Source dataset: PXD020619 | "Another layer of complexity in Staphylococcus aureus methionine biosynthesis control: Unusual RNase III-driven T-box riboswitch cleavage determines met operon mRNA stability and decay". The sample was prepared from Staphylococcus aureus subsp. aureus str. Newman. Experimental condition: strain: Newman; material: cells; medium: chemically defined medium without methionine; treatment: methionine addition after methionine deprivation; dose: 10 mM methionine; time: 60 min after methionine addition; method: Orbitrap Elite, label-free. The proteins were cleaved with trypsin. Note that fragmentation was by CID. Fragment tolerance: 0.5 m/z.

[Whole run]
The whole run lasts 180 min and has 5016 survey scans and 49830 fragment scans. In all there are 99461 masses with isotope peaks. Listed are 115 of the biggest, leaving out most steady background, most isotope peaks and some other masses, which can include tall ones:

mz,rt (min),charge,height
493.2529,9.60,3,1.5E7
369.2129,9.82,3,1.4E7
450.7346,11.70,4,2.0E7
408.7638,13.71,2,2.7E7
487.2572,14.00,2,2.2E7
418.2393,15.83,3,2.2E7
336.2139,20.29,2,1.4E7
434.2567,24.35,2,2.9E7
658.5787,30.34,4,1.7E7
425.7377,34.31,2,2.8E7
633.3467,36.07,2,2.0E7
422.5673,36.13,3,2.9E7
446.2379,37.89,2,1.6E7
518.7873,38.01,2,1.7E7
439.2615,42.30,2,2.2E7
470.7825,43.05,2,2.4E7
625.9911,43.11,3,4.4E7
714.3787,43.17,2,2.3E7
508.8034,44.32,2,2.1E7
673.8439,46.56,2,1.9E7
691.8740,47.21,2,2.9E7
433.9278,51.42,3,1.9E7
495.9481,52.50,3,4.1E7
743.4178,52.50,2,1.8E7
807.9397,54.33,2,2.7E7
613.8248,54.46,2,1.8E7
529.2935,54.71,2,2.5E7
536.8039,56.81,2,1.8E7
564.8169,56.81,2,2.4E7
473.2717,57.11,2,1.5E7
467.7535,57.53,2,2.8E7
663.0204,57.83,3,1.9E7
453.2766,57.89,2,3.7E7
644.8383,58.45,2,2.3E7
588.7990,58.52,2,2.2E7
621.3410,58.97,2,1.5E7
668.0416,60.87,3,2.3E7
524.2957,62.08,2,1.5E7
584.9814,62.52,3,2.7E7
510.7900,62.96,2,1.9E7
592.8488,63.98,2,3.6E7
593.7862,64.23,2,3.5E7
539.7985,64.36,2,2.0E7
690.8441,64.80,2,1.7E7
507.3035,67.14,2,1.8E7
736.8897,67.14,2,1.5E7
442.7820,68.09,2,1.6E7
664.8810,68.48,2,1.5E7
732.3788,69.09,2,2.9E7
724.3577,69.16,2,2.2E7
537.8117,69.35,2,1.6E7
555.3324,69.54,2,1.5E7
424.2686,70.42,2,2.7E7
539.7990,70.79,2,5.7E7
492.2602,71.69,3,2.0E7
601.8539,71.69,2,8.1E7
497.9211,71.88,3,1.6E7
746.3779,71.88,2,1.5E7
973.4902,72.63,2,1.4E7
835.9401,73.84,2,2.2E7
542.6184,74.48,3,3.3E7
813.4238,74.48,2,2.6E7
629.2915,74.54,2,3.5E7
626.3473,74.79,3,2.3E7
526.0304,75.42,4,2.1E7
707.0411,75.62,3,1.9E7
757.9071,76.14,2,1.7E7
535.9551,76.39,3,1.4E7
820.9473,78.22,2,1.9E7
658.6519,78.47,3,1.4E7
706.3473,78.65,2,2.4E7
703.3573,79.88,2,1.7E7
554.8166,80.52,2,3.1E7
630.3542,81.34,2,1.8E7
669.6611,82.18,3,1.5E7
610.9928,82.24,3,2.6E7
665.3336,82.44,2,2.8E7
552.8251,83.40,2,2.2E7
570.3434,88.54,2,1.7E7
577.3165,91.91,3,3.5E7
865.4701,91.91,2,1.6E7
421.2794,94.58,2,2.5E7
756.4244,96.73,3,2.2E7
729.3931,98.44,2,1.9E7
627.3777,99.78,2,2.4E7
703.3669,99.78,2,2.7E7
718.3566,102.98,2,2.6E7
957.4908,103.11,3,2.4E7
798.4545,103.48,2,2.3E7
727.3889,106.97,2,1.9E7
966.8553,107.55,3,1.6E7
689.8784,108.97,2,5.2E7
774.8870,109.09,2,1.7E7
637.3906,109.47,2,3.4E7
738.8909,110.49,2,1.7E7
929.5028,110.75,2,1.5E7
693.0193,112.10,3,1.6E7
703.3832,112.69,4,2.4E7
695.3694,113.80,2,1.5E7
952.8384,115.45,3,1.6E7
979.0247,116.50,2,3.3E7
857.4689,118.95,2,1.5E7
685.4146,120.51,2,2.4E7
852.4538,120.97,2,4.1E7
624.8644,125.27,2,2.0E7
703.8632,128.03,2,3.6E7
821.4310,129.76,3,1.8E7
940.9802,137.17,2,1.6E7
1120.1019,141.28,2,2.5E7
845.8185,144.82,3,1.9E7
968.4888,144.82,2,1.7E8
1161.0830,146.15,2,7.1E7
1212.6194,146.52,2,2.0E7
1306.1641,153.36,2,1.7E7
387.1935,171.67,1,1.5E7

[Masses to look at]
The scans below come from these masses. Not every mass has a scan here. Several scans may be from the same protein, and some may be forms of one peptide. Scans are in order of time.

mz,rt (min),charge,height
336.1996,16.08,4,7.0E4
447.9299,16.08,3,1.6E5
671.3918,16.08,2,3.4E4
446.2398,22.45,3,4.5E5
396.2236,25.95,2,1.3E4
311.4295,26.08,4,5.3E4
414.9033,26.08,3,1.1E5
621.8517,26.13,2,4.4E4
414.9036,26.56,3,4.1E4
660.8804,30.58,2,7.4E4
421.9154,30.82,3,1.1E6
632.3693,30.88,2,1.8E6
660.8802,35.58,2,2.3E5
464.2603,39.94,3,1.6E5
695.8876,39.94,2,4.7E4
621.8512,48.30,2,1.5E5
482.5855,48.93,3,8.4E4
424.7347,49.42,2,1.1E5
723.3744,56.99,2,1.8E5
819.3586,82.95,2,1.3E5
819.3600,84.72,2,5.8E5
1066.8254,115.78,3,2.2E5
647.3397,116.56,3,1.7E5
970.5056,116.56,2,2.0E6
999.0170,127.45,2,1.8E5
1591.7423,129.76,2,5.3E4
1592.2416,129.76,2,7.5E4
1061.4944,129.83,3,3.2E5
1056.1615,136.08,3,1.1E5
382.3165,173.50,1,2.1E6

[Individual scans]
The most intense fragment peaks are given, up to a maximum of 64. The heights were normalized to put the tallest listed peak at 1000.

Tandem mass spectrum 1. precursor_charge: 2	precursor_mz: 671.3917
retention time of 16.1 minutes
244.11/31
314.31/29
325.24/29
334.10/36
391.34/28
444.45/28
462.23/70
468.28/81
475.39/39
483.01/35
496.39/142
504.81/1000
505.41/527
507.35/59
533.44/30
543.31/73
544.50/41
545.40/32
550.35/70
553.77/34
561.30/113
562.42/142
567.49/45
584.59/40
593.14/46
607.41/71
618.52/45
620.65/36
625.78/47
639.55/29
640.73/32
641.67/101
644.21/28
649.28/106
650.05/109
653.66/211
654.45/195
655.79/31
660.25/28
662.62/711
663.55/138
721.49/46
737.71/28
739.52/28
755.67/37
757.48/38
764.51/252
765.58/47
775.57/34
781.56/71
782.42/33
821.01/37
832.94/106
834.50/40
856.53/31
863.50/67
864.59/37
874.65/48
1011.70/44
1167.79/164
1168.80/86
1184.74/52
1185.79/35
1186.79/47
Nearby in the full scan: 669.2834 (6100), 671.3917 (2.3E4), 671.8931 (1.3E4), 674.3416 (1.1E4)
Peak labels: 468.28 -> y3 +HRR | 567.49 -> y4 +V | 781.56 -> y6 +TI | 391.34 -> y6++ | 504.81 -> y8++ +KV | 562.42 -> y9++ +D | 334.10 -> b3 +FAD | 462.23 -> b4 +K | 561.30 -> b5 +V | 775.57 -> b7 +TI | 874.65 -> b8 +V | 1011.70 -> b9 +H | 1167.79 -> b10 +R | 314.31 -> y2-NH3 | 550.35 -> y4-NH3 | 764.51 -> y6-NH3 | 863.50 -> y7-NH3 | 543.31 -> b5-H2O | 757.48 -> b7-H2O | 856.53 -> b8-H2O | 662.62 -> precursor-H2O++ | 765.58 -> y6-NH3 13C | 782.42 -> y6 13C | 864.59 -> y7-NH3 13C | 1168.80 -> b10 13C
Candidate: FADKVTIVHRR
Est. probability: 0.99
Next best: none

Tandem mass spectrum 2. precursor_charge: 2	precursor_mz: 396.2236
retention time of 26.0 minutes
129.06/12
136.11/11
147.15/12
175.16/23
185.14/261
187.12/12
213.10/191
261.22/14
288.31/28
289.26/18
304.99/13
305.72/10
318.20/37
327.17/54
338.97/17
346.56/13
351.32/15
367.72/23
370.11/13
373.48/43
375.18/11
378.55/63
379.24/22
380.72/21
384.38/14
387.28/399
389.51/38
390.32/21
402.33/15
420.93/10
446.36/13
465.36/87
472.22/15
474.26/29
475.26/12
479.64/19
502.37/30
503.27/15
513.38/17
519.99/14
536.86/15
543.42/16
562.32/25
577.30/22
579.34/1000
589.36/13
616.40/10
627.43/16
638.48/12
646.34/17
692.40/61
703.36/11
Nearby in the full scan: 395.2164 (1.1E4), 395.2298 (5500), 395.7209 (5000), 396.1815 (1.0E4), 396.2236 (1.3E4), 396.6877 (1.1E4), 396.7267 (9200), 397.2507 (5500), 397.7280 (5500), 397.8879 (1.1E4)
Peak labels: 318.20 -> y3 +GNK | 465.36 -> y4 +F | 579.34 -> y5 +N | 692.40 -> y6 +I | 213.10 -> b2 +VI | 327.17 -> b3 +N | 474.26 -> b4 +F | 562.32 -> y5-NH3 | 185.14 -> a2 | 387.28 -> precursor-H2O++ | 475.26 -> b4 13C
Candidate: VINFGNK
Est. probability: 0.99
Next best: none

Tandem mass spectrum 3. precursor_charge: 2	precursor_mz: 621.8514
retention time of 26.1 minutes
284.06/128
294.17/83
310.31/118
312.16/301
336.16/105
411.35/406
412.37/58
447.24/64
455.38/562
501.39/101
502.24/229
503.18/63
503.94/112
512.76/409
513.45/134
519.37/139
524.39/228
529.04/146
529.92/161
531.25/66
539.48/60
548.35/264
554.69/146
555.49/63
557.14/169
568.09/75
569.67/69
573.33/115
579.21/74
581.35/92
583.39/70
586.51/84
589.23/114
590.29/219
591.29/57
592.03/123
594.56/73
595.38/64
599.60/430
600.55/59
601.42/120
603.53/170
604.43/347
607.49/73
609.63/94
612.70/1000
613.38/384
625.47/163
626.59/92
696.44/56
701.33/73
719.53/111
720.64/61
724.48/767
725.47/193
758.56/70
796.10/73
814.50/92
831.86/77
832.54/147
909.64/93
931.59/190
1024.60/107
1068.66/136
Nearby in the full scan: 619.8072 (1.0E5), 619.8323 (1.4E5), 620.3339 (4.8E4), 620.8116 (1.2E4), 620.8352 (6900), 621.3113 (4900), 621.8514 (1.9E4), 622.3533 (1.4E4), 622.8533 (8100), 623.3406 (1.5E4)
Relative to scan 1, this peptide measures about 99.08 Da lighter. Moved by the same mass, divided by the ion's charge: scan 1's b10 to 1068.66 (b9 here), y8++ to 455.38 (y7++ here), y9++ to 512.76 (y8++ here).
Peak labels: 312.16 -> y2 +HR | 411.35 -> y3 +V | 524.39 -> y4 +I | 625.47 -> y5 +T | 724.48 -> y6 +V | 909.64 -> y7 +K[Carbamidomethyl] | 455.38 -> y7++ | 1024.60 -> y8 +D | 512.76 -> y8++ | 548.35 -> y9++ +A | 519.37 -> b4 | 719.53 -> b6 +VT | 832.54 -> b7 +I | 931.59 -> b8 +V | 1068.66 -> b9 +H | 294.17 -> y2-H2O | 607.49 -> y5-H2O | 539.48 -> y9-H2O++ | 501.39 -> b4-H2O | 502.24 -> b4-NH3 | 601.42 -> b5-NH3 | 701.33 -> b6-H2O | 814.50 -> b7-H2O | 612.70 -> precursor-H2O++ | 412.37 -> y3 13C | 503.18 -> b4-NH3 13C | 720.64 -> b6 13C | 725.47 -> y6 13C
Candidate: FADK[Carbamidomethyl]VTIVHR
Est. probability: 0.90
Next best: none

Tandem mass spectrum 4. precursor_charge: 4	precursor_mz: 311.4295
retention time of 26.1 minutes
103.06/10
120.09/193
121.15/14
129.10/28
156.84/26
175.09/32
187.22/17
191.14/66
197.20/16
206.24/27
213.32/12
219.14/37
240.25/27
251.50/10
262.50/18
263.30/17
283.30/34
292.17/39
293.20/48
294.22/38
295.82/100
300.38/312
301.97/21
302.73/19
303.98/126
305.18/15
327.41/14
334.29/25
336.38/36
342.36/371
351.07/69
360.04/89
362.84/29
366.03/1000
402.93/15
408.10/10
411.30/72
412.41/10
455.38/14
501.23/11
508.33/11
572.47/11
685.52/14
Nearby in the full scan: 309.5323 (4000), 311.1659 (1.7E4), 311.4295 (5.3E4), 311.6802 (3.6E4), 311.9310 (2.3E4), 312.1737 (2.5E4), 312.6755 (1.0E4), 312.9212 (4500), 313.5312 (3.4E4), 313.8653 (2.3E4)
Peak labels: 175.09 -> y1 +R | 156.84 -> y2++ +H | 411.30 -> y3 +V | 206.24 -> y3++ | 362.84 -> y6++ +VTI | 303.98 -> y7+++ +K[Carbamidomethyl] | 342.36 -> y8+++ +D | 366.03 -> y9+++ +A | 219.14 -> b2 +FA | 334.29 -> b3 +D | 191.14 -> a2 | 360.04 -> b6++ or y9-H2O+++ | 120.09 -> imm(F) | 412.41 -> y3 13C
Candidate: FADK[Carbamidomethyl]VTIVHR
Est. probability: 0.80
Next best: [Carbamidomethyl]-FADKVTIVHR, 0.05
Too few site-determining ions to place the modification firmly.

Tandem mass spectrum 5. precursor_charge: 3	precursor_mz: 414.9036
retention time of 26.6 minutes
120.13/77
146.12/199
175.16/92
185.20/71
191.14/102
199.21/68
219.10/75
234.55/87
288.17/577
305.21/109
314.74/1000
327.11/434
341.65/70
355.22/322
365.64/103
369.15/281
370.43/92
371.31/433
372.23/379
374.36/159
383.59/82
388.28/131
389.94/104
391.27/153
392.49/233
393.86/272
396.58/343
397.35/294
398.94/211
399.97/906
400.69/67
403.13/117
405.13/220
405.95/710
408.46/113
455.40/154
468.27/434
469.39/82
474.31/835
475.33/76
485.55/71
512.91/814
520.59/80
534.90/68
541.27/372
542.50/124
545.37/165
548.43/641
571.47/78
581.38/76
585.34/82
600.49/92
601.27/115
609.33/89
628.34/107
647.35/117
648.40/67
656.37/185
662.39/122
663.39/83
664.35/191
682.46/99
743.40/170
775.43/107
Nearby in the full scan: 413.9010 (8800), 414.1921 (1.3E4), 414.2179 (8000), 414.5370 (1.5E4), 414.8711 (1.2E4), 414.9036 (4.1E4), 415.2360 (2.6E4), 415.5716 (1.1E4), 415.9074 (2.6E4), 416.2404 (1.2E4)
The same neutral mass as scan 3, in a different charge state and at about the same time. A modification may sit on another residue here, which would move the fragments between the two sites. Recurring here: scan 3's y7++, y8++ and y9++.
Peak labels: 175.16 -> y1 +R | 369.15 -> y2 +H[Carbamidomethyl] | 185.20 -> y2++ | 468.27 -> y3 +V | 581.38 -> y4 +I | 682.46 -> y5 +T | 341.65 -> y5++ | 391.27 -> y6++ +V | 455.40 -> y7++ +K | 512.91 -> y8++ +D | 548.43 -> y9++ +A | 219.10 -> b2 +FA | 662.39 -> b6 | 775.43 -> b7 +I | 388.28 -> b7++ | 534.90 -> b9++ +VH[Carbamidomethyl] | 191.14 -> a2 | 469.39 -> y3 13C
Candidate: FADKVTIVH[Carbamidomethyl]R
Est. probability: 0.90
Next best: none

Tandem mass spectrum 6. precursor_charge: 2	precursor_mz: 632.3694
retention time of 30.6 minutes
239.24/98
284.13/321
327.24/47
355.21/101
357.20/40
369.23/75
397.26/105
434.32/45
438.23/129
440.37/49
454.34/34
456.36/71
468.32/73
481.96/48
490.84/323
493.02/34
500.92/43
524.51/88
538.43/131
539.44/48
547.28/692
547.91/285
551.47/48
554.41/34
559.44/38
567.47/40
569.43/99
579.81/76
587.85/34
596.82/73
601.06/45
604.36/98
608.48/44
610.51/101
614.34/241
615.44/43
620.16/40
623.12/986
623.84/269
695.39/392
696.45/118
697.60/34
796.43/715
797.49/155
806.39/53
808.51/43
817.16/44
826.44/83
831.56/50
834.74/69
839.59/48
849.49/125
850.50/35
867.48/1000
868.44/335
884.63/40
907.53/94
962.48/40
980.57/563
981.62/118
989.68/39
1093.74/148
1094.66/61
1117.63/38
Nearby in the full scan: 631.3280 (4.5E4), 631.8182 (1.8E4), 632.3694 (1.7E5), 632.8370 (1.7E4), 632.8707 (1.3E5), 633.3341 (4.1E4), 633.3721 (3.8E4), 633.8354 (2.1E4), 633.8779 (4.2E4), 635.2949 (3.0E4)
Peak labels: 438.23 -> y3 +YKK | 567.47 -> y4 +E | 695.39 -> y6 +GA | 796.43 -> y7 +T | 867.48 -> y8 +A | 434.32 -> y8++ | 980.57 -> y9 +I | 490.84 -> y9++ | 1093.74 -> y10 +I | 547.28 -> y10++ | 284.13 -> b3 +AVI | 397.26 -> b4 +I | 468.32 -> b5 +A | 569.43 -> b6 +T | 826.44 -> b9 +GAE | 989.68 -> b10 +Y | 1117.63 -> b11 +K | 849.49 -> y8-H2O | 962.48 -> y9-H2O | 538.43 -> y10-H2O++ | 551.47 -> b6-H2O | 608.48 -> b7-H2O | 808.51 -> b9-H2O | 369.23 -> a4 | 440.37 -> a5 | 623.12 -> precursor-H2O++ | 696.45 -> y6 13C | 797.49 -> y7 13C | 868.44 -> y8 13C | 981.62 -> y9 13C | 1094.66 -> y10 13C
Candidate: AVIIATGAEYKK
Est. probability: 0.99
Next best: none

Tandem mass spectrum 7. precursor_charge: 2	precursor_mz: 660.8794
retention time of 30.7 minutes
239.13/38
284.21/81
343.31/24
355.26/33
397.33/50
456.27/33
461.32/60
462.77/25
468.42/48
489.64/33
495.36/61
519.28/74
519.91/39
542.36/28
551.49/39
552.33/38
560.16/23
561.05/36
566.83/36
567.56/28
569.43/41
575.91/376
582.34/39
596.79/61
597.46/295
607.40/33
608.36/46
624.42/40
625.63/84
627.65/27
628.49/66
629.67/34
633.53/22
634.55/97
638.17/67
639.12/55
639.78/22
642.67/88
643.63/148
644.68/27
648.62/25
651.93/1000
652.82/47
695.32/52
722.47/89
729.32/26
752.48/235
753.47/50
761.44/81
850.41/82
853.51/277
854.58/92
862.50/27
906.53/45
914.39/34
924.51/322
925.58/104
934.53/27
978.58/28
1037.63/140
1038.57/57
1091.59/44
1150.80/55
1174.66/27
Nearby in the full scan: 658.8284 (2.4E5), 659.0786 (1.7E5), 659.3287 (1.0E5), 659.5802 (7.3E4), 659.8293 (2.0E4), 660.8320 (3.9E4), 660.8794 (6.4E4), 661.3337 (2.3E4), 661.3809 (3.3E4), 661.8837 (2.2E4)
Compared with scan 6, this peptide measures about 57.02 Da heavier. The peaks in common include scan 6's b3, b4, b5 and b6. Moved by the same mass: that scan's b11 to 1174.66, y3 to 495.36, y4 to 624.42, y6 to 752.48, y7 to 853.51.
Peak labels: 495.36 -> y3 +YK[Carbamidomethyl]K | 624.42 -> y4 +E | 695.32 -> y5 +A | 752.48 -> y6 +G | 853.51 -> y7 +T | 924.51 -> y8 +A | 462.77 -> y8++ | 1037.63 -> y9 +I | 1150.80 -> y10 +I | 575.91 -> y10++ | 625.63 -> y11++ +V | 284.21 -> b3 +AVI | 397.33 -> b4 +I | 468.42 -> b5 +A | 569.43 -> b6 +T | 1174.66 -> b11 | 607.40 -> y4-NH3 | 906.53 -> y8-H2O | 551.49 -> b6-H2O | 608.36 -> b7-H2O | 651.93 -> precursor-H2O++ | 753.47 -> y6 13C | 854.58 -> y7 13C | 925.58 -> y8 13C | 1038.57 -> y9 13C
Candidate: AVIIATGAEYK[Carbamidomethyl]K
Est. probability: 0.65
Next best: none

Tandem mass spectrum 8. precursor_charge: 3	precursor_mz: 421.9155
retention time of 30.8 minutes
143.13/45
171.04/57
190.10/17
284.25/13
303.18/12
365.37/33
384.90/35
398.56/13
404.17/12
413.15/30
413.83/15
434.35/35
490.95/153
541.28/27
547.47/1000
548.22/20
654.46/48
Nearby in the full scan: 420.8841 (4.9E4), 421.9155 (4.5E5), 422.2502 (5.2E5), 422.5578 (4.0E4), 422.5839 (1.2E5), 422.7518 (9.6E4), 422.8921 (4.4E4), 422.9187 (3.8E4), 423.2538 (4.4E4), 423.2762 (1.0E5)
Same neutral mass as scan 6, in a different charge state and at about the same time. Recurring here: that scan's y8++, y9++ and y10++.
Peak labels: 434.35 -> y8++ | 490.95 -> y9++ +I | 547.47 -> y10++ +I | 365.37 -> y10+++ | 171.04 -> b2 +AV | 143.13 -> a2
Candidate: AVIIATGAEYKK
Est. probability: 0.90
Next best: none

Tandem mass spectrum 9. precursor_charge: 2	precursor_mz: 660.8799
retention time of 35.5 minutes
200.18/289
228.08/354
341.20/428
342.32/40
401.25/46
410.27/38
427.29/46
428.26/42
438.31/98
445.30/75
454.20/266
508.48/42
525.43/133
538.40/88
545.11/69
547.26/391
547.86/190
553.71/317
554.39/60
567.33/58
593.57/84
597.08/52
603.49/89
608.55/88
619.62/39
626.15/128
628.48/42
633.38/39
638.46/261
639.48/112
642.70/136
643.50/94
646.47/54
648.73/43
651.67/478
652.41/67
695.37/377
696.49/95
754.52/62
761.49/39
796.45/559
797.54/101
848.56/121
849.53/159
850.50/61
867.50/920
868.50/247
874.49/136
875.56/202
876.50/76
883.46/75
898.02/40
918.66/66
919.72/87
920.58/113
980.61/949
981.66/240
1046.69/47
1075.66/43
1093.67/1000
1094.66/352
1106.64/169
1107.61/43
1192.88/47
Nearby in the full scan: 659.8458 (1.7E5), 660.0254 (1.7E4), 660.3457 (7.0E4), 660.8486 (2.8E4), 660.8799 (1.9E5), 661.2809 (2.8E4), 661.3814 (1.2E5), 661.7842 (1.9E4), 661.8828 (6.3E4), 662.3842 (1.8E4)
Compared with scan 6, this peptide measures about 57.02 Da heavier. Shared peaks include that scan's y3, y4, y6, y7, y8, y9, y10 and y10++. Moved by the same mass: that scan's b3 to 341.20, b4 to 454.20, b5 to 525.43, b9 to 883.46, b10 to 1046.69.
Peak labels: 438.31 -> y3 +YKK | 567.33 -> y4 +E | 638.46 -> y5 +A | 695.37 -> y6 +G | 796.45 -> y7 +T | 867.50 -> y8 +A | 980.61 -> y9 +I | 1093.67 -> y10 +I | 547.26 -> y10++ | 597.08 -> y11++ +V | 228.08 -> b2 +[Carbamidomethyl]-AV | 341.20 -> b3 +I | 454.20 -> b4 +I | 525.43 -> b5 +A | 754.52 -> b8 +TGA | 883.46 -> b9 +E | 1046.69 -> b10 +Y | 849.53 -> y8-H2O | 1075.66 -> y10-H2O | 538.40 -> y10-H2O++ | 200.18 -> a2 | 651.67 -> precursor-H2O++ | 639.48 -> y5 13C | 696.49 -> y6 13C | 797.54 -> y7 13C | 868.50 -> y8 13C | 981.66 -> y9 13C | 1094.66 -> y10 13C
Candidate: [Carbamidomethyl]-AVIIATGAEYKK
Est. probability: 0.80
Next best: none

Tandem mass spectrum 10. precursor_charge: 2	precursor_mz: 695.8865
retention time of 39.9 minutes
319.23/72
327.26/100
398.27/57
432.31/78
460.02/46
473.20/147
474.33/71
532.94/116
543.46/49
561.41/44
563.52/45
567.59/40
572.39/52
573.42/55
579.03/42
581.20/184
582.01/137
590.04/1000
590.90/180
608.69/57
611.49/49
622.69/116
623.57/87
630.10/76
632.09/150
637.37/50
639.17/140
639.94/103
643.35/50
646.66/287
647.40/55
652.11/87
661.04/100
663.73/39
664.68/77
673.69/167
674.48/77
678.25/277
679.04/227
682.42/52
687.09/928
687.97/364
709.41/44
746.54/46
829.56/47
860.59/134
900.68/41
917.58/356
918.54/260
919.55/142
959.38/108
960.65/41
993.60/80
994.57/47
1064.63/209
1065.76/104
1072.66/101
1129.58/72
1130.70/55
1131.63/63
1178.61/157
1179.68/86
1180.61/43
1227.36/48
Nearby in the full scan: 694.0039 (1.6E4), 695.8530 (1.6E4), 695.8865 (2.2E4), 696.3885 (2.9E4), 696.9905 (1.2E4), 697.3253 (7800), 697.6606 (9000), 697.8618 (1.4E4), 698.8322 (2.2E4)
Against scan 2, this peptide measures about 599.33 Da heavier. The peaks in common include scan 2's b3 and b4. Shifted by that mass: scan 2's y3 to 917.58 (y8 here), y4 to 1064.63 (y9 here), y5 to 1178.61 (y10 here).
Peak labels: 319.23 -> y3 +TAK | 432.31 -> y4 +L | 561.41 -> y5 +E | 746.54 -> y6 +K[Carbamidomethyl] | 860.59 -> y7 +N | 917.58 -> y8 +G | 1064.63 -> y9 +F | 532.94 -> y9++ | 1178.61 -> y10 +N | 590.04 -> y10++ | 646.66 -> y11++ +I | 327.26 -> b3 +VIN | 474.33 -> b4 +F | 1072.66 -> b9 | 543.46 -> y5-H2O | 687.09 -> precursor-H2O++ | 918.54 -> y8 13C | 1065.76 -> y9 13C | 1179.68 -> y10 13C
Candidate: VINFGNK[Carbamidomethyl]ELTAK
Est. probability: 0.85
Next best: none

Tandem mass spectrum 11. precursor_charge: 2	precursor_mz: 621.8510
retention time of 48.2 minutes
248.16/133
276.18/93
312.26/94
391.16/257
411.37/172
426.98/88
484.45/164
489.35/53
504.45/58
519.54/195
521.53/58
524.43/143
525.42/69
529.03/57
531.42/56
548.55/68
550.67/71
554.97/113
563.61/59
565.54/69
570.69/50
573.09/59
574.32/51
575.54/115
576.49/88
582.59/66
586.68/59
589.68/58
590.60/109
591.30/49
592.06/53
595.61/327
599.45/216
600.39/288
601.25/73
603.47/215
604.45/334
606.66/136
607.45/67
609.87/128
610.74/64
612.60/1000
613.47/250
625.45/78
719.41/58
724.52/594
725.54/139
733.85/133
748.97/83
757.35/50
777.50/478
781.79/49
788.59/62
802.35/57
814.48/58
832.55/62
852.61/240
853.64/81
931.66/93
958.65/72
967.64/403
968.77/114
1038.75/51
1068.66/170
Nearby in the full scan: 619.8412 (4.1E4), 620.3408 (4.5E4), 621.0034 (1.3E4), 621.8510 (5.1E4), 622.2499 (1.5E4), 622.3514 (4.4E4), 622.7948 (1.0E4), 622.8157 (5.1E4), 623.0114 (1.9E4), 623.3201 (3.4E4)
The same precursor as scan 3, but 22 min later. A modification may sit on another residue here, which would move the fragments between the two sites. Recurring here: that scan's b7, b8, b9, y2, y3, y4, y5 and y6.
Peak labels: 312.26 -> y2 +HR | 411.37 -> y3 +V | 524.43 -> y4 +I | 625.45 -> y5 +T | 724.52 -> y6 +V | 852.61 -> y7 +K | 426.98 -> y7++ | 967.64 -> y8 +D | 484.45 -> y8++ | 1038.75 -> y9 +A | 276.18 -> b2 +[Carbamidomethyl]-FA | 391.16 -> b3 +D | 719.41 -> b6 +KVT | 832.55 -> b7 +I | 931.66 -> b8 +V | 1068.66 -> b9 +H | 600.39 -> b5-H2O | 814.48 -> b7-H2O | 248.16 -> a2 | 612.60 -> precursor-H2O++ | 601.25 -> b5-H2O 13C | 725.54 -> y6 13C | 853.64 -> y7 13C | 968.77 -> y8 13C
Candidate: [Carbamidomethyl]-FADKVTIVHR
Est. probability: 0.70
Next best: none

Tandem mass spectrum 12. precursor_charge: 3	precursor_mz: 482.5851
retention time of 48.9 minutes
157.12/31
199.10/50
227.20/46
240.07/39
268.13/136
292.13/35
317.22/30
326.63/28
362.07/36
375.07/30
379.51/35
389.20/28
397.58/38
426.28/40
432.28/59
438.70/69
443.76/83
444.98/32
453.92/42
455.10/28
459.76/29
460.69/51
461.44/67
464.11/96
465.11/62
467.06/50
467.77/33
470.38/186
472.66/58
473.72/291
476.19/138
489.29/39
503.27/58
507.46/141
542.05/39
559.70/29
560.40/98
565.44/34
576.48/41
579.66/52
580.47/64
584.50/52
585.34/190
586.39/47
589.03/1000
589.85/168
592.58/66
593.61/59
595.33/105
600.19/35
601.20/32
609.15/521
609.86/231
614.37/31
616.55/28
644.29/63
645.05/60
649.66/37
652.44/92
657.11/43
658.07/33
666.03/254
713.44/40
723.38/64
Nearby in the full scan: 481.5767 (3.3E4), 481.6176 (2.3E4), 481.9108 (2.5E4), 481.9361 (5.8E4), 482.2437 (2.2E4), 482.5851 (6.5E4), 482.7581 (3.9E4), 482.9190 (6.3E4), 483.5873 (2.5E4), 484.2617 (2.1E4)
Peak labels: 432.28 -> y4 | 595.33 -> y5 +Y | 443.76 -> y7++ +YQ | 560.40 -> b5 | 426.28 -> b7++ +YQ
Candidate: [Carbamidomethyl]-KFGAVYQYGDIK
Est. probability: 0.40
Next best: K[Carbamidomethyl]FGAVYQYGDIK, 0.10
Too few site-determining ions to place the modification firmly.

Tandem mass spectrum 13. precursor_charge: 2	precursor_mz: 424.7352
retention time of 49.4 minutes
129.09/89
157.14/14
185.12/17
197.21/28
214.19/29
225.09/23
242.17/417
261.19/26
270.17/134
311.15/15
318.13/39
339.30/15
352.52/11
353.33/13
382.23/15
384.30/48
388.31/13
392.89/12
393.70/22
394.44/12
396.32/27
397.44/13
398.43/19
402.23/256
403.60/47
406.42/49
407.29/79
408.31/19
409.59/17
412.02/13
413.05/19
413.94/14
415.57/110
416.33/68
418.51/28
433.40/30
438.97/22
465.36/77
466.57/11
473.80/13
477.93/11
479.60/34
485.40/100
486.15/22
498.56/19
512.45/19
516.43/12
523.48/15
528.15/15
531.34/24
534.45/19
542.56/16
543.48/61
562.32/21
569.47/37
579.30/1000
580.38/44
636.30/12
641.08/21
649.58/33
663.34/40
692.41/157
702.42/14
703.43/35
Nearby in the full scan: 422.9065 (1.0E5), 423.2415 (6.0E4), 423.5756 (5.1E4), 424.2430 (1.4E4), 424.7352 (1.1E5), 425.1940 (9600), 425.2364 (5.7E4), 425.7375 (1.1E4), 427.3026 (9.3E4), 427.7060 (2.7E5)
Against scan 2, the neutral mass is about 57.02 Da heavier. Shared peaks include scan 2's y3, y4, y5 and y6. Moved by the same mass: that scan's b2 to 270.17, b3 to 384.30, b4 to 531.34.
Peak labels: 261.19 -> y2 +NK | 318.13 -> y3 +G | 465.36 -> y4 +F | 579.30 -> y5 +N | 692.41 -> y6 +I | 270.17 -> b2 +[Carbamidomethyl]-VI | 384.30 -> b3 +N | 531.34 -> b4 +F | 562.32 -> y5-NH3 | 242.17 -> a2 | 129.09 -> a1 or y1-H2O | 415.57 -> precursor-H2O++ | 580.38 -> y5 13C
Candidate: [Carbamidomethyl]-VINFGNK
Est. probability: 0.85
Next best: none

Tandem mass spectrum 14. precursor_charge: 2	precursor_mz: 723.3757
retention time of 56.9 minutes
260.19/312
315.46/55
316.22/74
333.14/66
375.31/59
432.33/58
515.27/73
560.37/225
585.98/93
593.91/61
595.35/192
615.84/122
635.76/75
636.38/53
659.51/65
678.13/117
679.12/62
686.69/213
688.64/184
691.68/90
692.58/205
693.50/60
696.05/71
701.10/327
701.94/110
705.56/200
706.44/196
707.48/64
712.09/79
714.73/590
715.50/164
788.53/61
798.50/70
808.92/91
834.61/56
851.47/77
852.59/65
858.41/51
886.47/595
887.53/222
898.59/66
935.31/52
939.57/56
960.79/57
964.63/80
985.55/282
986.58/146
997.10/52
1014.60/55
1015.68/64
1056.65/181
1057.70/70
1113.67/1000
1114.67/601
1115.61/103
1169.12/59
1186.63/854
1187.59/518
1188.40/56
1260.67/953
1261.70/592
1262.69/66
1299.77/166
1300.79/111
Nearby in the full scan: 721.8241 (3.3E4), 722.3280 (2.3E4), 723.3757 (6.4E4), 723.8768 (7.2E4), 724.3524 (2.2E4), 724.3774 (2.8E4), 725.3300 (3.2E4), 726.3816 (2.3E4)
Peak labels: 260.19 -> y2 +IK | 375.31 -> y3 +D | 432.33 -> y4 +G | 595.35 -> y5 +Y | 886.47 -> y7 +YQ | 985.55 -> y8 +V | 1056.65 -> y9 +A | 1113.67 -> y10 +G | 1260.67 -> y11 +F | 333.14 -> b2 +[Carbamidomethyl]-KF | 560.37 -> b5 +GAV | 851.47 -> b7 +YQ | 1014.60 -> b8 +Y | 1186.63 -> b10 +GD | 1299.77 -> b11 +I | 316.22 -> b2-NH3 | 834.61 -> b7-NH3 | 714.73 -> precursor-H2O++ | 887.53 -> y7 13C | 986.58 -> y8 13C | 1057.70 -> y9 13C | 1114.67 -> y10 13C | 1187.59 -> b10 13C | 1261.70 -> y11 13C | 1300.79 -> b11 13C
Candidate: [Carbamidomethyl]-KFGAVYQYGDIK
Est. probability: 0.60
Next best: K[Carbamidomethyl]FGAVYQYGDIK, 0.15
Too few site-determining ions to place the modification firmly.

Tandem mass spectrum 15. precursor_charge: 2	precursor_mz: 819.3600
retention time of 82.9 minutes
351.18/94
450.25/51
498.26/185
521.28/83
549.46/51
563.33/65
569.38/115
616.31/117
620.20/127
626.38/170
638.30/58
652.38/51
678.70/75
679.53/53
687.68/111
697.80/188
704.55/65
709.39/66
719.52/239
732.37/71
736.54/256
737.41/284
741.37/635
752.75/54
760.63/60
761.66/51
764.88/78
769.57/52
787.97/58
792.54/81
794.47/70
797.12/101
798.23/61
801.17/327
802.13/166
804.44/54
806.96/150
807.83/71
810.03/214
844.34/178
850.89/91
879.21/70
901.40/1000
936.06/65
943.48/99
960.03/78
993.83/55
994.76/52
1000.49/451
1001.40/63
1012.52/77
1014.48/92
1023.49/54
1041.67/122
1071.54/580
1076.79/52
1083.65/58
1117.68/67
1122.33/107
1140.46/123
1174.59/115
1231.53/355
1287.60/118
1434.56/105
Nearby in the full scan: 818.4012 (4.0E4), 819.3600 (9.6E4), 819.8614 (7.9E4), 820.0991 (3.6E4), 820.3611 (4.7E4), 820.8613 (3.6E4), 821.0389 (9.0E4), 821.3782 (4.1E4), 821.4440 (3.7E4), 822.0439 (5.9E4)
Peak labels: -
Candidate: no reliable match

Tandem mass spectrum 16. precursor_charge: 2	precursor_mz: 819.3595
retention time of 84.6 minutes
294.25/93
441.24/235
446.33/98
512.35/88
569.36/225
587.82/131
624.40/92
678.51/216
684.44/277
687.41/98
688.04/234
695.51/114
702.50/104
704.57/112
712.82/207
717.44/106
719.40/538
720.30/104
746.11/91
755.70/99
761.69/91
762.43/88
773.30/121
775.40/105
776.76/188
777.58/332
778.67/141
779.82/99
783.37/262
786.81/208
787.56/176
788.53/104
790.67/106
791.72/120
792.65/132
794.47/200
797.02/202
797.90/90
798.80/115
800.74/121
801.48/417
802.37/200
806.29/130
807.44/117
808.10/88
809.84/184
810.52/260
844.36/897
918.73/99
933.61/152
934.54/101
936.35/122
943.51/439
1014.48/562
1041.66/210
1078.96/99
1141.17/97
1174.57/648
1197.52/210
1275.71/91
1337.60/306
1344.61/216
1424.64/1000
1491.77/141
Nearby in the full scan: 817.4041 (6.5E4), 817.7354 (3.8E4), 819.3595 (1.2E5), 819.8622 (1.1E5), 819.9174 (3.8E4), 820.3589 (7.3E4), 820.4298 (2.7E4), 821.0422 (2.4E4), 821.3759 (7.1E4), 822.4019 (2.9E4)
Peak labels: 294.25 -> y2 +FK | 441.24 -> y3 +F | 512.35 -> y4 +A | 569.36 -> y5 +G | 684.44 -> y6 +D | 844.36 -> y7 +C[Carbamidomethyl] | 943.51 -> y8 +V | 1014.48 -> y9 +A | 1174.57 -> y10 +C[Carbamidomethyl] | 587.82 -> y10++ | 1337.60 -> y11 +Y | 1424.64 -> y12 +S | 712.82 -> y12++ | 762.43 -> y13++ +V | 624.40 -> b5 | 794.47 -> b7 +AV | 1197.52 -> b11 | 1344.61 -> b12 +F | 1491.77 -> b13 +F | 446.33 -> b4-H2O | 936.35 -> b8-H2O | 810.52 -> precursor-H2O++
Candidate: [Carbamidomethyl]-GVSYC[Carbamidomethyl]AVC[Carbamidomethyl]DGAFFK
Est. probability: 0.60
Next best: none

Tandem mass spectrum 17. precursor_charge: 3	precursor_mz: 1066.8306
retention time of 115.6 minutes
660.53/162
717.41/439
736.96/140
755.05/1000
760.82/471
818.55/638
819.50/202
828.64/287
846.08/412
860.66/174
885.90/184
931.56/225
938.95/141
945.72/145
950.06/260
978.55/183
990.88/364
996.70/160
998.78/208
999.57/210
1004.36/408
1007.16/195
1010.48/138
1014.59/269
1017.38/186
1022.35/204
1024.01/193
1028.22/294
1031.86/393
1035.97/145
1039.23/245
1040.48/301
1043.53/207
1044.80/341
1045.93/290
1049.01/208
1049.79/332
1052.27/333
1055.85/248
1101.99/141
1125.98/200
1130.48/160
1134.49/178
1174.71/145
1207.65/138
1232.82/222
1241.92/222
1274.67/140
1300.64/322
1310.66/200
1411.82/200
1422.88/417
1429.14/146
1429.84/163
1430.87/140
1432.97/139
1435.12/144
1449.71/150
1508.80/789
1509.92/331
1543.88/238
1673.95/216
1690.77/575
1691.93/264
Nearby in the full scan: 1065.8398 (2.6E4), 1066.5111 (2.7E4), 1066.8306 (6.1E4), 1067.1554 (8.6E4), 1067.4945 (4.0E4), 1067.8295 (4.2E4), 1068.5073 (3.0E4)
Peak labels: 660.53 -> y6 | 717.41 -> y7 +G | 818.55 -> y8 +T | 931.56 -> y9 +I | 1207.65 -> y11 +EM[Oxidation] | 1411.82 -> y13 +GF | 1508.80 -> y14 +P | 755.05 -> y14++ | 828.64 -> y15++ +F | 950.06 -> y17++ +EN | 999.57 -> y18++ +V | 1300.64 -> b13 | 1690.77 -> b16 +ENF | 846.08 -> b16++ | 996.70 -> b19++ +PGF | 1134.49 -> b21++ +EM[Oxidation] | 1241.92 -> b23++ +IT | 1432.97 -> b27++ | 1052.27 -> b20-H2O++ | 1232.82 -> b23-H2O++ | 819.50 -> y8 13C | 1509.92 -> y14 13C | 1691.93 -> b16 13C
Candidate: GIPGGQM[Oxidation]ANTEEVENFPGFEM[Oxidation]ITGPDLSTK
Est. probability: 0.90
Next best: none

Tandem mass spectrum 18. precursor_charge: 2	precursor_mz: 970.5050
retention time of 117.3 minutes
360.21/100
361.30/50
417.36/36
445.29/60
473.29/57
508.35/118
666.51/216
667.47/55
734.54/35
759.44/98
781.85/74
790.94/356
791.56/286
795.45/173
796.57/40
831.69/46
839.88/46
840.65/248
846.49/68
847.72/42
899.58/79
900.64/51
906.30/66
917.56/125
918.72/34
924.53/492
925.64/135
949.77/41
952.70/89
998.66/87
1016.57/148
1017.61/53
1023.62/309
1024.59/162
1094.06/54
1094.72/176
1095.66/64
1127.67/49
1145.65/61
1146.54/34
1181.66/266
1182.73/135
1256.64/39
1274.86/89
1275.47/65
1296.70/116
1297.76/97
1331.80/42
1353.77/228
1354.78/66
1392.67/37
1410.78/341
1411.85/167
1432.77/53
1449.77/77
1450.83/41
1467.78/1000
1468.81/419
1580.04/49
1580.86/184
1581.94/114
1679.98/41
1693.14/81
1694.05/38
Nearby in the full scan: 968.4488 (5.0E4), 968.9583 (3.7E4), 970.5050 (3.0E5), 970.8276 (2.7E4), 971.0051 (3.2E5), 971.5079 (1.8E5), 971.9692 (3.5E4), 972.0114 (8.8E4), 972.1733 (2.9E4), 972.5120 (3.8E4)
Peak labels: 361.30 -> y3 +LTK | 508.35 -> y4 +F | 666.51 -> y6 +GT | 795.45 -> y7 +E | 924.53 -> y8 +E | 1023.62 -> y9 +V | 1094.72 -> y10 +A | 1181.66 -> y11 +S | 1296.70 -> y12 +D | 1353.77 -> y13 +G | 1410.78 -> y14 +G | 1467.78 -> y15 +G | 734.54 -> y15++ | 1580.86 -> y16 +I | 790.94 -> y16++ | 1679.98 -> y17 +V | 840.65 -> y17++ | 360.21 -> b3 +LFV | 473.29 -> b4 +I | 759.44 -> b8 | 846.49 -> b9 +S | 917.56 -> b10 +A | 1016.57 -> b11 +V | 1145.65 -> b12 +E | 1274.86 -> b13 +E | 1331.80 -> b14 +G | 1432.77 -> b15 +T | 1392.67 -> y14-H2O | 1449.77 -> y15-H2O | 899.58 -> b10-H2O | 998.66 -> b11-H2O | 1127.67 -> b12-H2O | 1256.64 -> b13-H2O | 445.29 -> a4 | 667.47 -> y6 13C | 796.57 -> y7 13C | 900.64 -> b10-H2O 13C | 918.72 -> b10 13C | 925.64 -> y8 13C | 1017.61 -> b11 13C | 1024.59 -> y9 13C | 1095.66 -> y10 13C | 1146.54 -> b12 13C | 1182.73 -> y11 13C | 1297.76 -> y12 13C | 1354.78 -> y13 13C | 1411.85 -> y14 13C | 1468.81 -> y15 13C | 1581.94 -> y16 13C
Candidate: LFVIGGGDSAVEEGTFLTK
Est. probability: 0.99
Next best: none

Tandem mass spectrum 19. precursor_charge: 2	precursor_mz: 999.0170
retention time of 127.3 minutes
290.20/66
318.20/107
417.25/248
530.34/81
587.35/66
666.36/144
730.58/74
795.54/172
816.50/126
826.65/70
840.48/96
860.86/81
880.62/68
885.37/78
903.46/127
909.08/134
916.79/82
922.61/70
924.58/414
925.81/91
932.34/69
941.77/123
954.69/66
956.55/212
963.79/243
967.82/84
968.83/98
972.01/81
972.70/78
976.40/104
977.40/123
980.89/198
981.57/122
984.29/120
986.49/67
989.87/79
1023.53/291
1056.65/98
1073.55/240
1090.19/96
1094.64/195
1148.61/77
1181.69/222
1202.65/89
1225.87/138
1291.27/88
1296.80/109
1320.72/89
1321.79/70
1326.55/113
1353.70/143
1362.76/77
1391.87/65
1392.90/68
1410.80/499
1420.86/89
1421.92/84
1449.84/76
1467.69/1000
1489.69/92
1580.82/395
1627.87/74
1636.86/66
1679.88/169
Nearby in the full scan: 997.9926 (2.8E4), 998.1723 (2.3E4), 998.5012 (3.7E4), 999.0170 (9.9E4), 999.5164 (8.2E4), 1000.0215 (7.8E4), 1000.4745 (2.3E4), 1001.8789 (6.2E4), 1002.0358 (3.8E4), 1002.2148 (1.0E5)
Compared with scan 18, the neutral mass is about 57.02 Da heavier. Shared peaks include scan 18's y11, y12, y13, y14, y15, y16, y17 and y17++. Shifted by that mass: scan 18's b3 to 417.25, b4 to 530.34, b8 to 816.50, b9 to 903.46, b11 to 1073.55.
Peak labels: 666.36 -> y6 | 795.54 -> y7 +E | 924.58 -> y8 +E | 1023.53 -> y9 +V | 1094.64 -> y10 +A | 1181.69 -> y11 +S | 1296.80 -> y12 +D | 1353.70 -> y13 +G | 1410.80 -> y14 +G | 1467.69 -> y15 +G | 1580.82 -> y16 +I | 1679.88 -> y17 +V | 840.48 -> y17++ | 318.20 -> b2 +[Carbamidomethyl]-LF | 417.25 -> b3 +V | 530.34 -> b4 +I | 587.35 -> b5 +G | 816.50 -> b8 +GGD | 903.46 -> b9 +S | 1073.55 -> b11 +AV | 1202.65 -> b12 +E | 1489.69 -> b15 +EGT | 1636.86 -> b16 +F | 1449.84 -> y15-H2O | 885.37 -> b9-H2O | 956.55 -> b10-H2O | 290.20 -> a2
Candidate: [Carbamidomethyl]-LFVIGGGDSAVEEGTFLTK
Est. probability: 0.70
Next best: none

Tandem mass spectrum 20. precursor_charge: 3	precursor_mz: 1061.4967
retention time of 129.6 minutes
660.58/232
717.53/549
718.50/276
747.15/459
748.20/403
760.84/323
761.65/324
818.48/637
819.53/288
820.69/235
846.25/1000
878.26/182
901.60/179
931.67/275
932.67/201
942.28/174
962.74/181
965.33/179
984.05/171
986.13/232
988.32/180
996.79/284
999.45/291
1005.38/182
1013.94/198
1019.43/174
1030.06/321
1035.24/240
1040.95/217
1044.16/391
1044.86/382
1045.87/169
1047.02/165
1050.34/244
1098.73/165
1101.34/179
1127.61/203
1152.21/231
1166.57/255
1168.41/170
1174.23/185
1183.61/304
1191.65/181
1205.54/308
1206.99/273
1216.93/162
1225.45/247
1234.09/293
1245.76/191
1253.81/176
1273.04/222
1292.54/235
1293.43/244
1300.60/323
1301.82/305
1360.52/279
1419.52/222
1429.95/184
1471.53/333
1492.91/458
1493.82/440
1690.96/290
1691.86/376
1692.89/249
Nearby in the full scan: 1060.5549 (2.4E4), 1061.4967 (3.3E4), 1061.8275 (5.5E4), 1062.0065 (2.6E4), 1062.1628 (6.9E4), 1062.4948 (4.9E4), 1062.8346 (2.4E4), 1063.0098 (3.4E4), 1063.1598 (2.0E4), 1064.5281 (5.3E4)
Relative to scan 17, this peptide measures about 16.00 Da lighter. Shared peaks include scan 17's b13, b16, b16++, b19++, y6, y7, y8 and y9. Shifted by that mass, divided by the ion's charge: that scan's y11 to 1191.65, y14 to 1492.91, y14++ to 747.15, y17++ to 942.28.
Peak labels: 660.58 -> y6 | 717.53 -> y7 +G | 818.48 -> y8 +T | 931.67 -> y9 +I | 1191.65 -> y11 +EM | 1492.91 -> y14 +PGF | 747.15 -> y14++ | 942.28 -> y17++ +ENF | 1300.60 -> b13 | 1690.96 -> b16 +ENF | 846.25 -> b16++ | 996.79 -> b19++ +PGF | 1174.23 -> b22-H2O++ | 1429.95 -> y26++ or b14 | 718.50 -> y7 13C | 819.53 -> y8 13C | 932.67 -> y9 13C | 1493.82 -> y14 13C | 1691.86 -> b16 13C
Candidate: GIPGGQM[Oxidation]ANTEEVENFPGFEMITGPDLSTK
Est. probability: 0.90
Next best: none

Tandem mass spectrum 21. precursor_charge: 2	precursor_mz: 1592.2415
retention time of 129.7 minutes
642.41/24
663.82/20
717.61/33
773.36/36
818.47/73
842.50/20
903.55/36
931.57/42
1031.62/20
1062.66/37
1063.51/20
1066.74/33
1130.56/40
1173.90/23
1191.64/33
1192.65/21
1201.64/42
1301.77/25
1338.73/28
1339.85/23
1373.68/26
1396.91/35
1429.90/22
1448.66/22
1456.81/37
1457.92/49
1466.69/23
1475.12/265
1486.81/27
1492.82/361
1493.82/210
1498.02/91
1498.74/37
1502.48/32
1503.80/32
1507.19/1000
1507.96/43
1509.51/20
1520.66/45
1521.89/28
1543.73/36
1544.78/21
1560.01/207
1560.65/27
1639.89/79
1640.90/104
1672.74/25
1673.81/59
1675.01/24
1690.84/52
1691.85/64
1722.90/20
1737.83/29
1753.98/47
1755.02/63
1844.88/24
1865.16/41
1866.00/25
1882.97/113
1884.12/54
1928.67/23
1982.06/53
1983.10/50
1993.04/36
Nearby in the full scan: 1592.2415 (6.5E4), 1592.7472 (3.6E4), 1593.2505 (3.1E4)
Peak labels: 818.47 -> y8 | 931.57 -> y9 +I | 1062.66 -> y10 +M | 1191.64 -> y11 +E | 1338.73 -> y12 +F | 1492.82 -> y14 +PG | 1639.89 -> y15 +F | 1753.98 -> y16 +N | 1882.97 -> y17 +E | 1982.06 -> y18 +V | 842.50 -> b9 | 1201.64 -> b12 +TEE | 1543.73 -> b15 +VEN | 1690.84 -> b16 +F | 1844.88 -> b18 +PG | 642.41 -> y6-H2O | 1498.02 -> y28-H2O++ | 1672.74 -> b16-H2O | 1673.81 -> b16-NH3 | 1063.51 -> y10 13C | 1192.65 -> y11 13C | 1339.85 -> y12 13C | 1493.82 -> y14 13C | 1544.78 -> b15 13C | 1691.85 -> b16 13C | 1755.02 -> y16 13C | 1884.12 -> y17 13C | 1983.10 -> y18 13C
Candidate: GIPGGQM[Oxidation]ANTEEVENFPGFEMITGPDLSTK isolated at M+1
Est. probability: 0.65
Next best: GIP[Oxidation]GGQMANTEEVENFPGFEMITGPDLSTK isolated at M+1, 0.20
Too few site-determining ions to place the modification firmly.

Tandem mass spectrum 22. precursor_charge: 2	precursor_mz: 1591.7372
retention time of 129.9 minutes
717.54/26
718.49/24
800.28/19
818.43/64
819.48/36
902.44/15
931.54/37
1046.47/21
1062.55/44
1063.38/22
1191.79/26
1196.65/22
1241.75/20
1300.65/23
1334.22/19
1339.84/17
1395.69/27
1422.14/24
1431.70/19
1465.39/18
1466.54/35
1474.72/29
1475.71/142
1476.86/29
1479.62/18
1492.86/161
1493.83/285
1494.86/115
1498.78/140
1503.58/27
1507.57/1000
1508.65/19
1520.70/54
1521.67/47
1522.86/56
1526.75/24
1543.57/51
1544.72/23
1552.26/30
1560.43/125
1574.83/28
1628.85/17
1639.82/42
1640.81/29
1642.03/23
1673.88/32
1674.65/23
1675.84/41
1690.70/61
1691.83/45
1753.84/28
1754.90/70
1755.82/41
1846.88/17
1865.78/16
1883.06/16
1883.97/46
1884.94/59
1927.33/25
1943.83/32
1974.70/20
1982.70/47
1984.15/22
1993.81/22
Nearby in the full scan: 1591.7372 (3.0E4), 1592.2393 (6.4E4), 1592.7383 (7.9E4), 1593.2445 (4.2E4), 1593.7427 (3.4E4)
Same neutral mass as scan 20, in a different charge state and at about the same time. The peaks in common include that scan's b13, b16, y8, y9 and y14.
Peak labels: 818.43 -> y8 | 931.54 -> y9 +I | 1062.55 -> y10 +M | 1395.69 -> y13 +GFE | 1492.86 -> y14 +P | 1639.82 -> y15 +F | 1753.84 -> y16 +N | 1300.65 -> b13 | 1543.57 -> b15 +EN | 1690.70 -> b16 +F | 1474.72 -> y14-H2O | 1475.71 -> y14-NH3 | 1526.75 -> b15-NH3 | 819.48 -> y8 13C | 1063.38 -> y10 13C | 1476.86 -> y14-NH3 13C | 1544.72 -> b15 13C | 1640.81 -> y15 13C | 1691.83 -> b16 13C
Candidate: GIPGGQM[Oxidation]ANTEEVENFPGFEMITGPDLSTK
Est. probability: 0.90
Next best: none

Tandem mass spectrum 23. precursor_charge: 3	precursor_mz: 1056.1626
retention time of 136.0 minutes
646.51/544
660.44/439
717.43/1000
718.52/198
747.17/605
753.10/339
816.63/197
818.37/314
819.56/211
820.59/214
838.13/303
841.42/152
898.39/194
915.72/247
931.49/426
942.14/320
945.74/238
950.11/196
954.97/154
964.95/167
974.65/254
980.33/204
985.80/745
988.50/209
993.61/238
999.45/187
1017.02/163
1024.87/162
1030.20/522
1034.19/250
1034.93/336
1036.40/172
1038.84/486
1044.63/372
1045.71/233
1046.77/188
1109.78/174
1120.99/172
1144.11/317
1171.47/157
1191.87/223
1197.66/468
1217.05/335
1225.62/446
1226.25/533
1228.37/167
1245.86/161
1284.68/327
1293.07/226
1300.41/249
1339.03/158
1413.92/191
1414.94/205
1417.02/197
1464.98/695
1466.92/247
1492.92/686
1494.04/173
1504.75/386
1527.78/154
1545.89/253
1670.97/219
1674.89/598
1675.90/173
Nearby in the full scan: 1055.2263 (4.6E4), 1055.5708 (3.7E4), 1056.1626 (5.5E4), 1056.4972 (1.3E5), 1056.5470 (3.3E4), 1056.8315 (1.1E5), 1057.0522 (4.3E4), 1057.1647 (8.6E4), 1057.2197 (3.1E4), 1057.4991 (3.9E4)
Against scan 22, the neutral mass is about 15.99 Da lighter. Shared peaks include scan 22's y8, y9 and y14. Shifted by that mass: that scan's b13 to 1284.68, b15 to 1527.78, b16 to 1674.89.
Peak labels: 660.44 -> y6 | 717.43 -> y7 +G | 818.37 -> y8 +T | 931.49 -> y9 +I | 1191.87 -> y11 +EM | 1492.92 -> y14 +PGF | 747.17 -> y14++ | 820.59 -> y15++ +F | 942.14 -> y17++ +EN | 1120.99 -> y20++ +EEV | 1171.47 -> y21++ +T | 1228.37 -> y22++ +N | 1284.68 -> b13 | 1527.78 -> b15 +EN | 1674.89 -> b16 +F | 838.13 -> b16++ | 988.50 -> b19++ +PGF | 1225.62 -> b23++ | 1417.02 -> b27++ | 1109.78 -> b21-H2O++ | 718.52 -> y7 13C | 819.56 -> y8 13C | 1494.04 -> y14 13C | 1675.90 -> b16 13C
Candidate: GIPGGQMANTEEVENFPGFEMITGPDLSTK
Est. probability: 0.90
Next best: none

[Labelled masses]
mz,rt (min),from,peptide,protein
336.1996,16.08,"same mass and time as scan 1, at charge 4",FADKVTIVHRR,trxB
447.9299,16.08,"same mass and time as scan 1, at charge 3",FADKVTIVHRR,trxB
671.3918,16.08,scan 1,FADKVTIVHRR,trxB
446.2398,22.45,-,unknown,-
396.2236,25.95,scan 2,VINFGNK,trxB
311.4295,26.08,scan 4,FADK[Carbamidomethyl]VTIVHR (site uncertain),trxB
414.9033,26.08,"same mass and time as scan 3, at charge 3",FADK[Carbamidomethyl]VTIVHR,trxB
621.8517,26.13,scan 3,FADK[Carbamidomethyl]VTIVHR,trxB
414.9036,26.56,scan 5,FADKVTIVH[Carbamidomethyl]R,trxB
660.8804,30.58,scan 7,AVIIATGAEYK[Carbamidomethyl]K (uncertain),"trxB, if the peptide is right"
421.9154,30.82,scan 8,AVIIATGAEYKK,trxB
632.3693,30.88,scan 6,AVIIATGAEYKK,trxB
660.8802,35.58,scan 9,[Carbamidomethyl]-AVIIATGAEYKK (uncertain),"trxB, if the peptide is right"
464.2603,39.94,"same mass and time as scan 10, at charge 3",VINFGNK[Carbamidomethyl]ELTAK,trxB
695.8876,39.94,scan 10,VINFGNK[Carbamidomethyl]ELTAK,trxB
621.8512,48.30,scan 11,[Carbamidomethyl]-FADKVTIVHR (uncertain),"trxB, if the peptide is right"
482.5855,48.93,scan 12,[Carbamidomethyl]-KFGAVYQYGDIK (only a guess),"trxB, if the peptide is right"
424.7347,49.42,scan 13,[Carbamidomethyl]-VINFGNK,trxB
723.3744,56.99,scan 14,[Carbamidomethyl]-KFGAVYQYGDIK (uncertain),"trxB, if the peptide is right"
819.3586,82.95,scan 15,unknown,-
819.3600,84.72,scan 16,[Carbamidomethyl]-GVSYC[Carbamidomethyl]AVC[Carbamidomethyl]DGAFFK (uncertain),"trxB, if the peptide is right"
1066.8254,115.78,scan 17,GIPGGQM[Oxidation]ANTEEVENFPGFEM[Oxidation]ITGPDLSTK,trxB
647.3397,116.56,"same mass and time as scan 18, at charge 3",LFVIGGGDSAVEEGTFLTK,trxB
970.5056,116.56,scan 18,LFVIGGGDSAVEEGTFLTK,trxB
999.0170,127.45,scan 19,[Carbamidomethyl]-LFVIGGGDSAVEEGTFLTK (uncertain),"trxB, if the peptide is right"
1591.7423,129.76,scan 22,GIPGGQM[Oxidation]ANTEEVENFPGFEMITGPDLSTK,trxB
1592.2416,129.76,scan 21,GIPGGQM[Oxidation]ANTEEVENFPGFEMITGPDLSTK isolated at M+1 (site uncertain),trxB
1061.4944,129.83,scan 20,GIPGGQM[Oxidation]ANTEEVENFPGFEMITGPDLSTK,trxB
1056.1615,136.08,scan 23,GIPGGQMANTEEVENFPGFEMITGPDLSTK,trxB
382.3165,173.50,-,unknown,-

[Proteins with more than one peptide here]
- Scans 1, 2, 3, 4, 5, 6, 8, 10, 13, 17, 18, 20, 21, 22 and 23: 7 peptides of Thioredoxin reductase (trxB, P66010). These scans cover residues 37-66, 94-117 and 147-176 of its 311 residues. Scans 7, 9, 11, 12, 14, 16 and 19 may belong here too.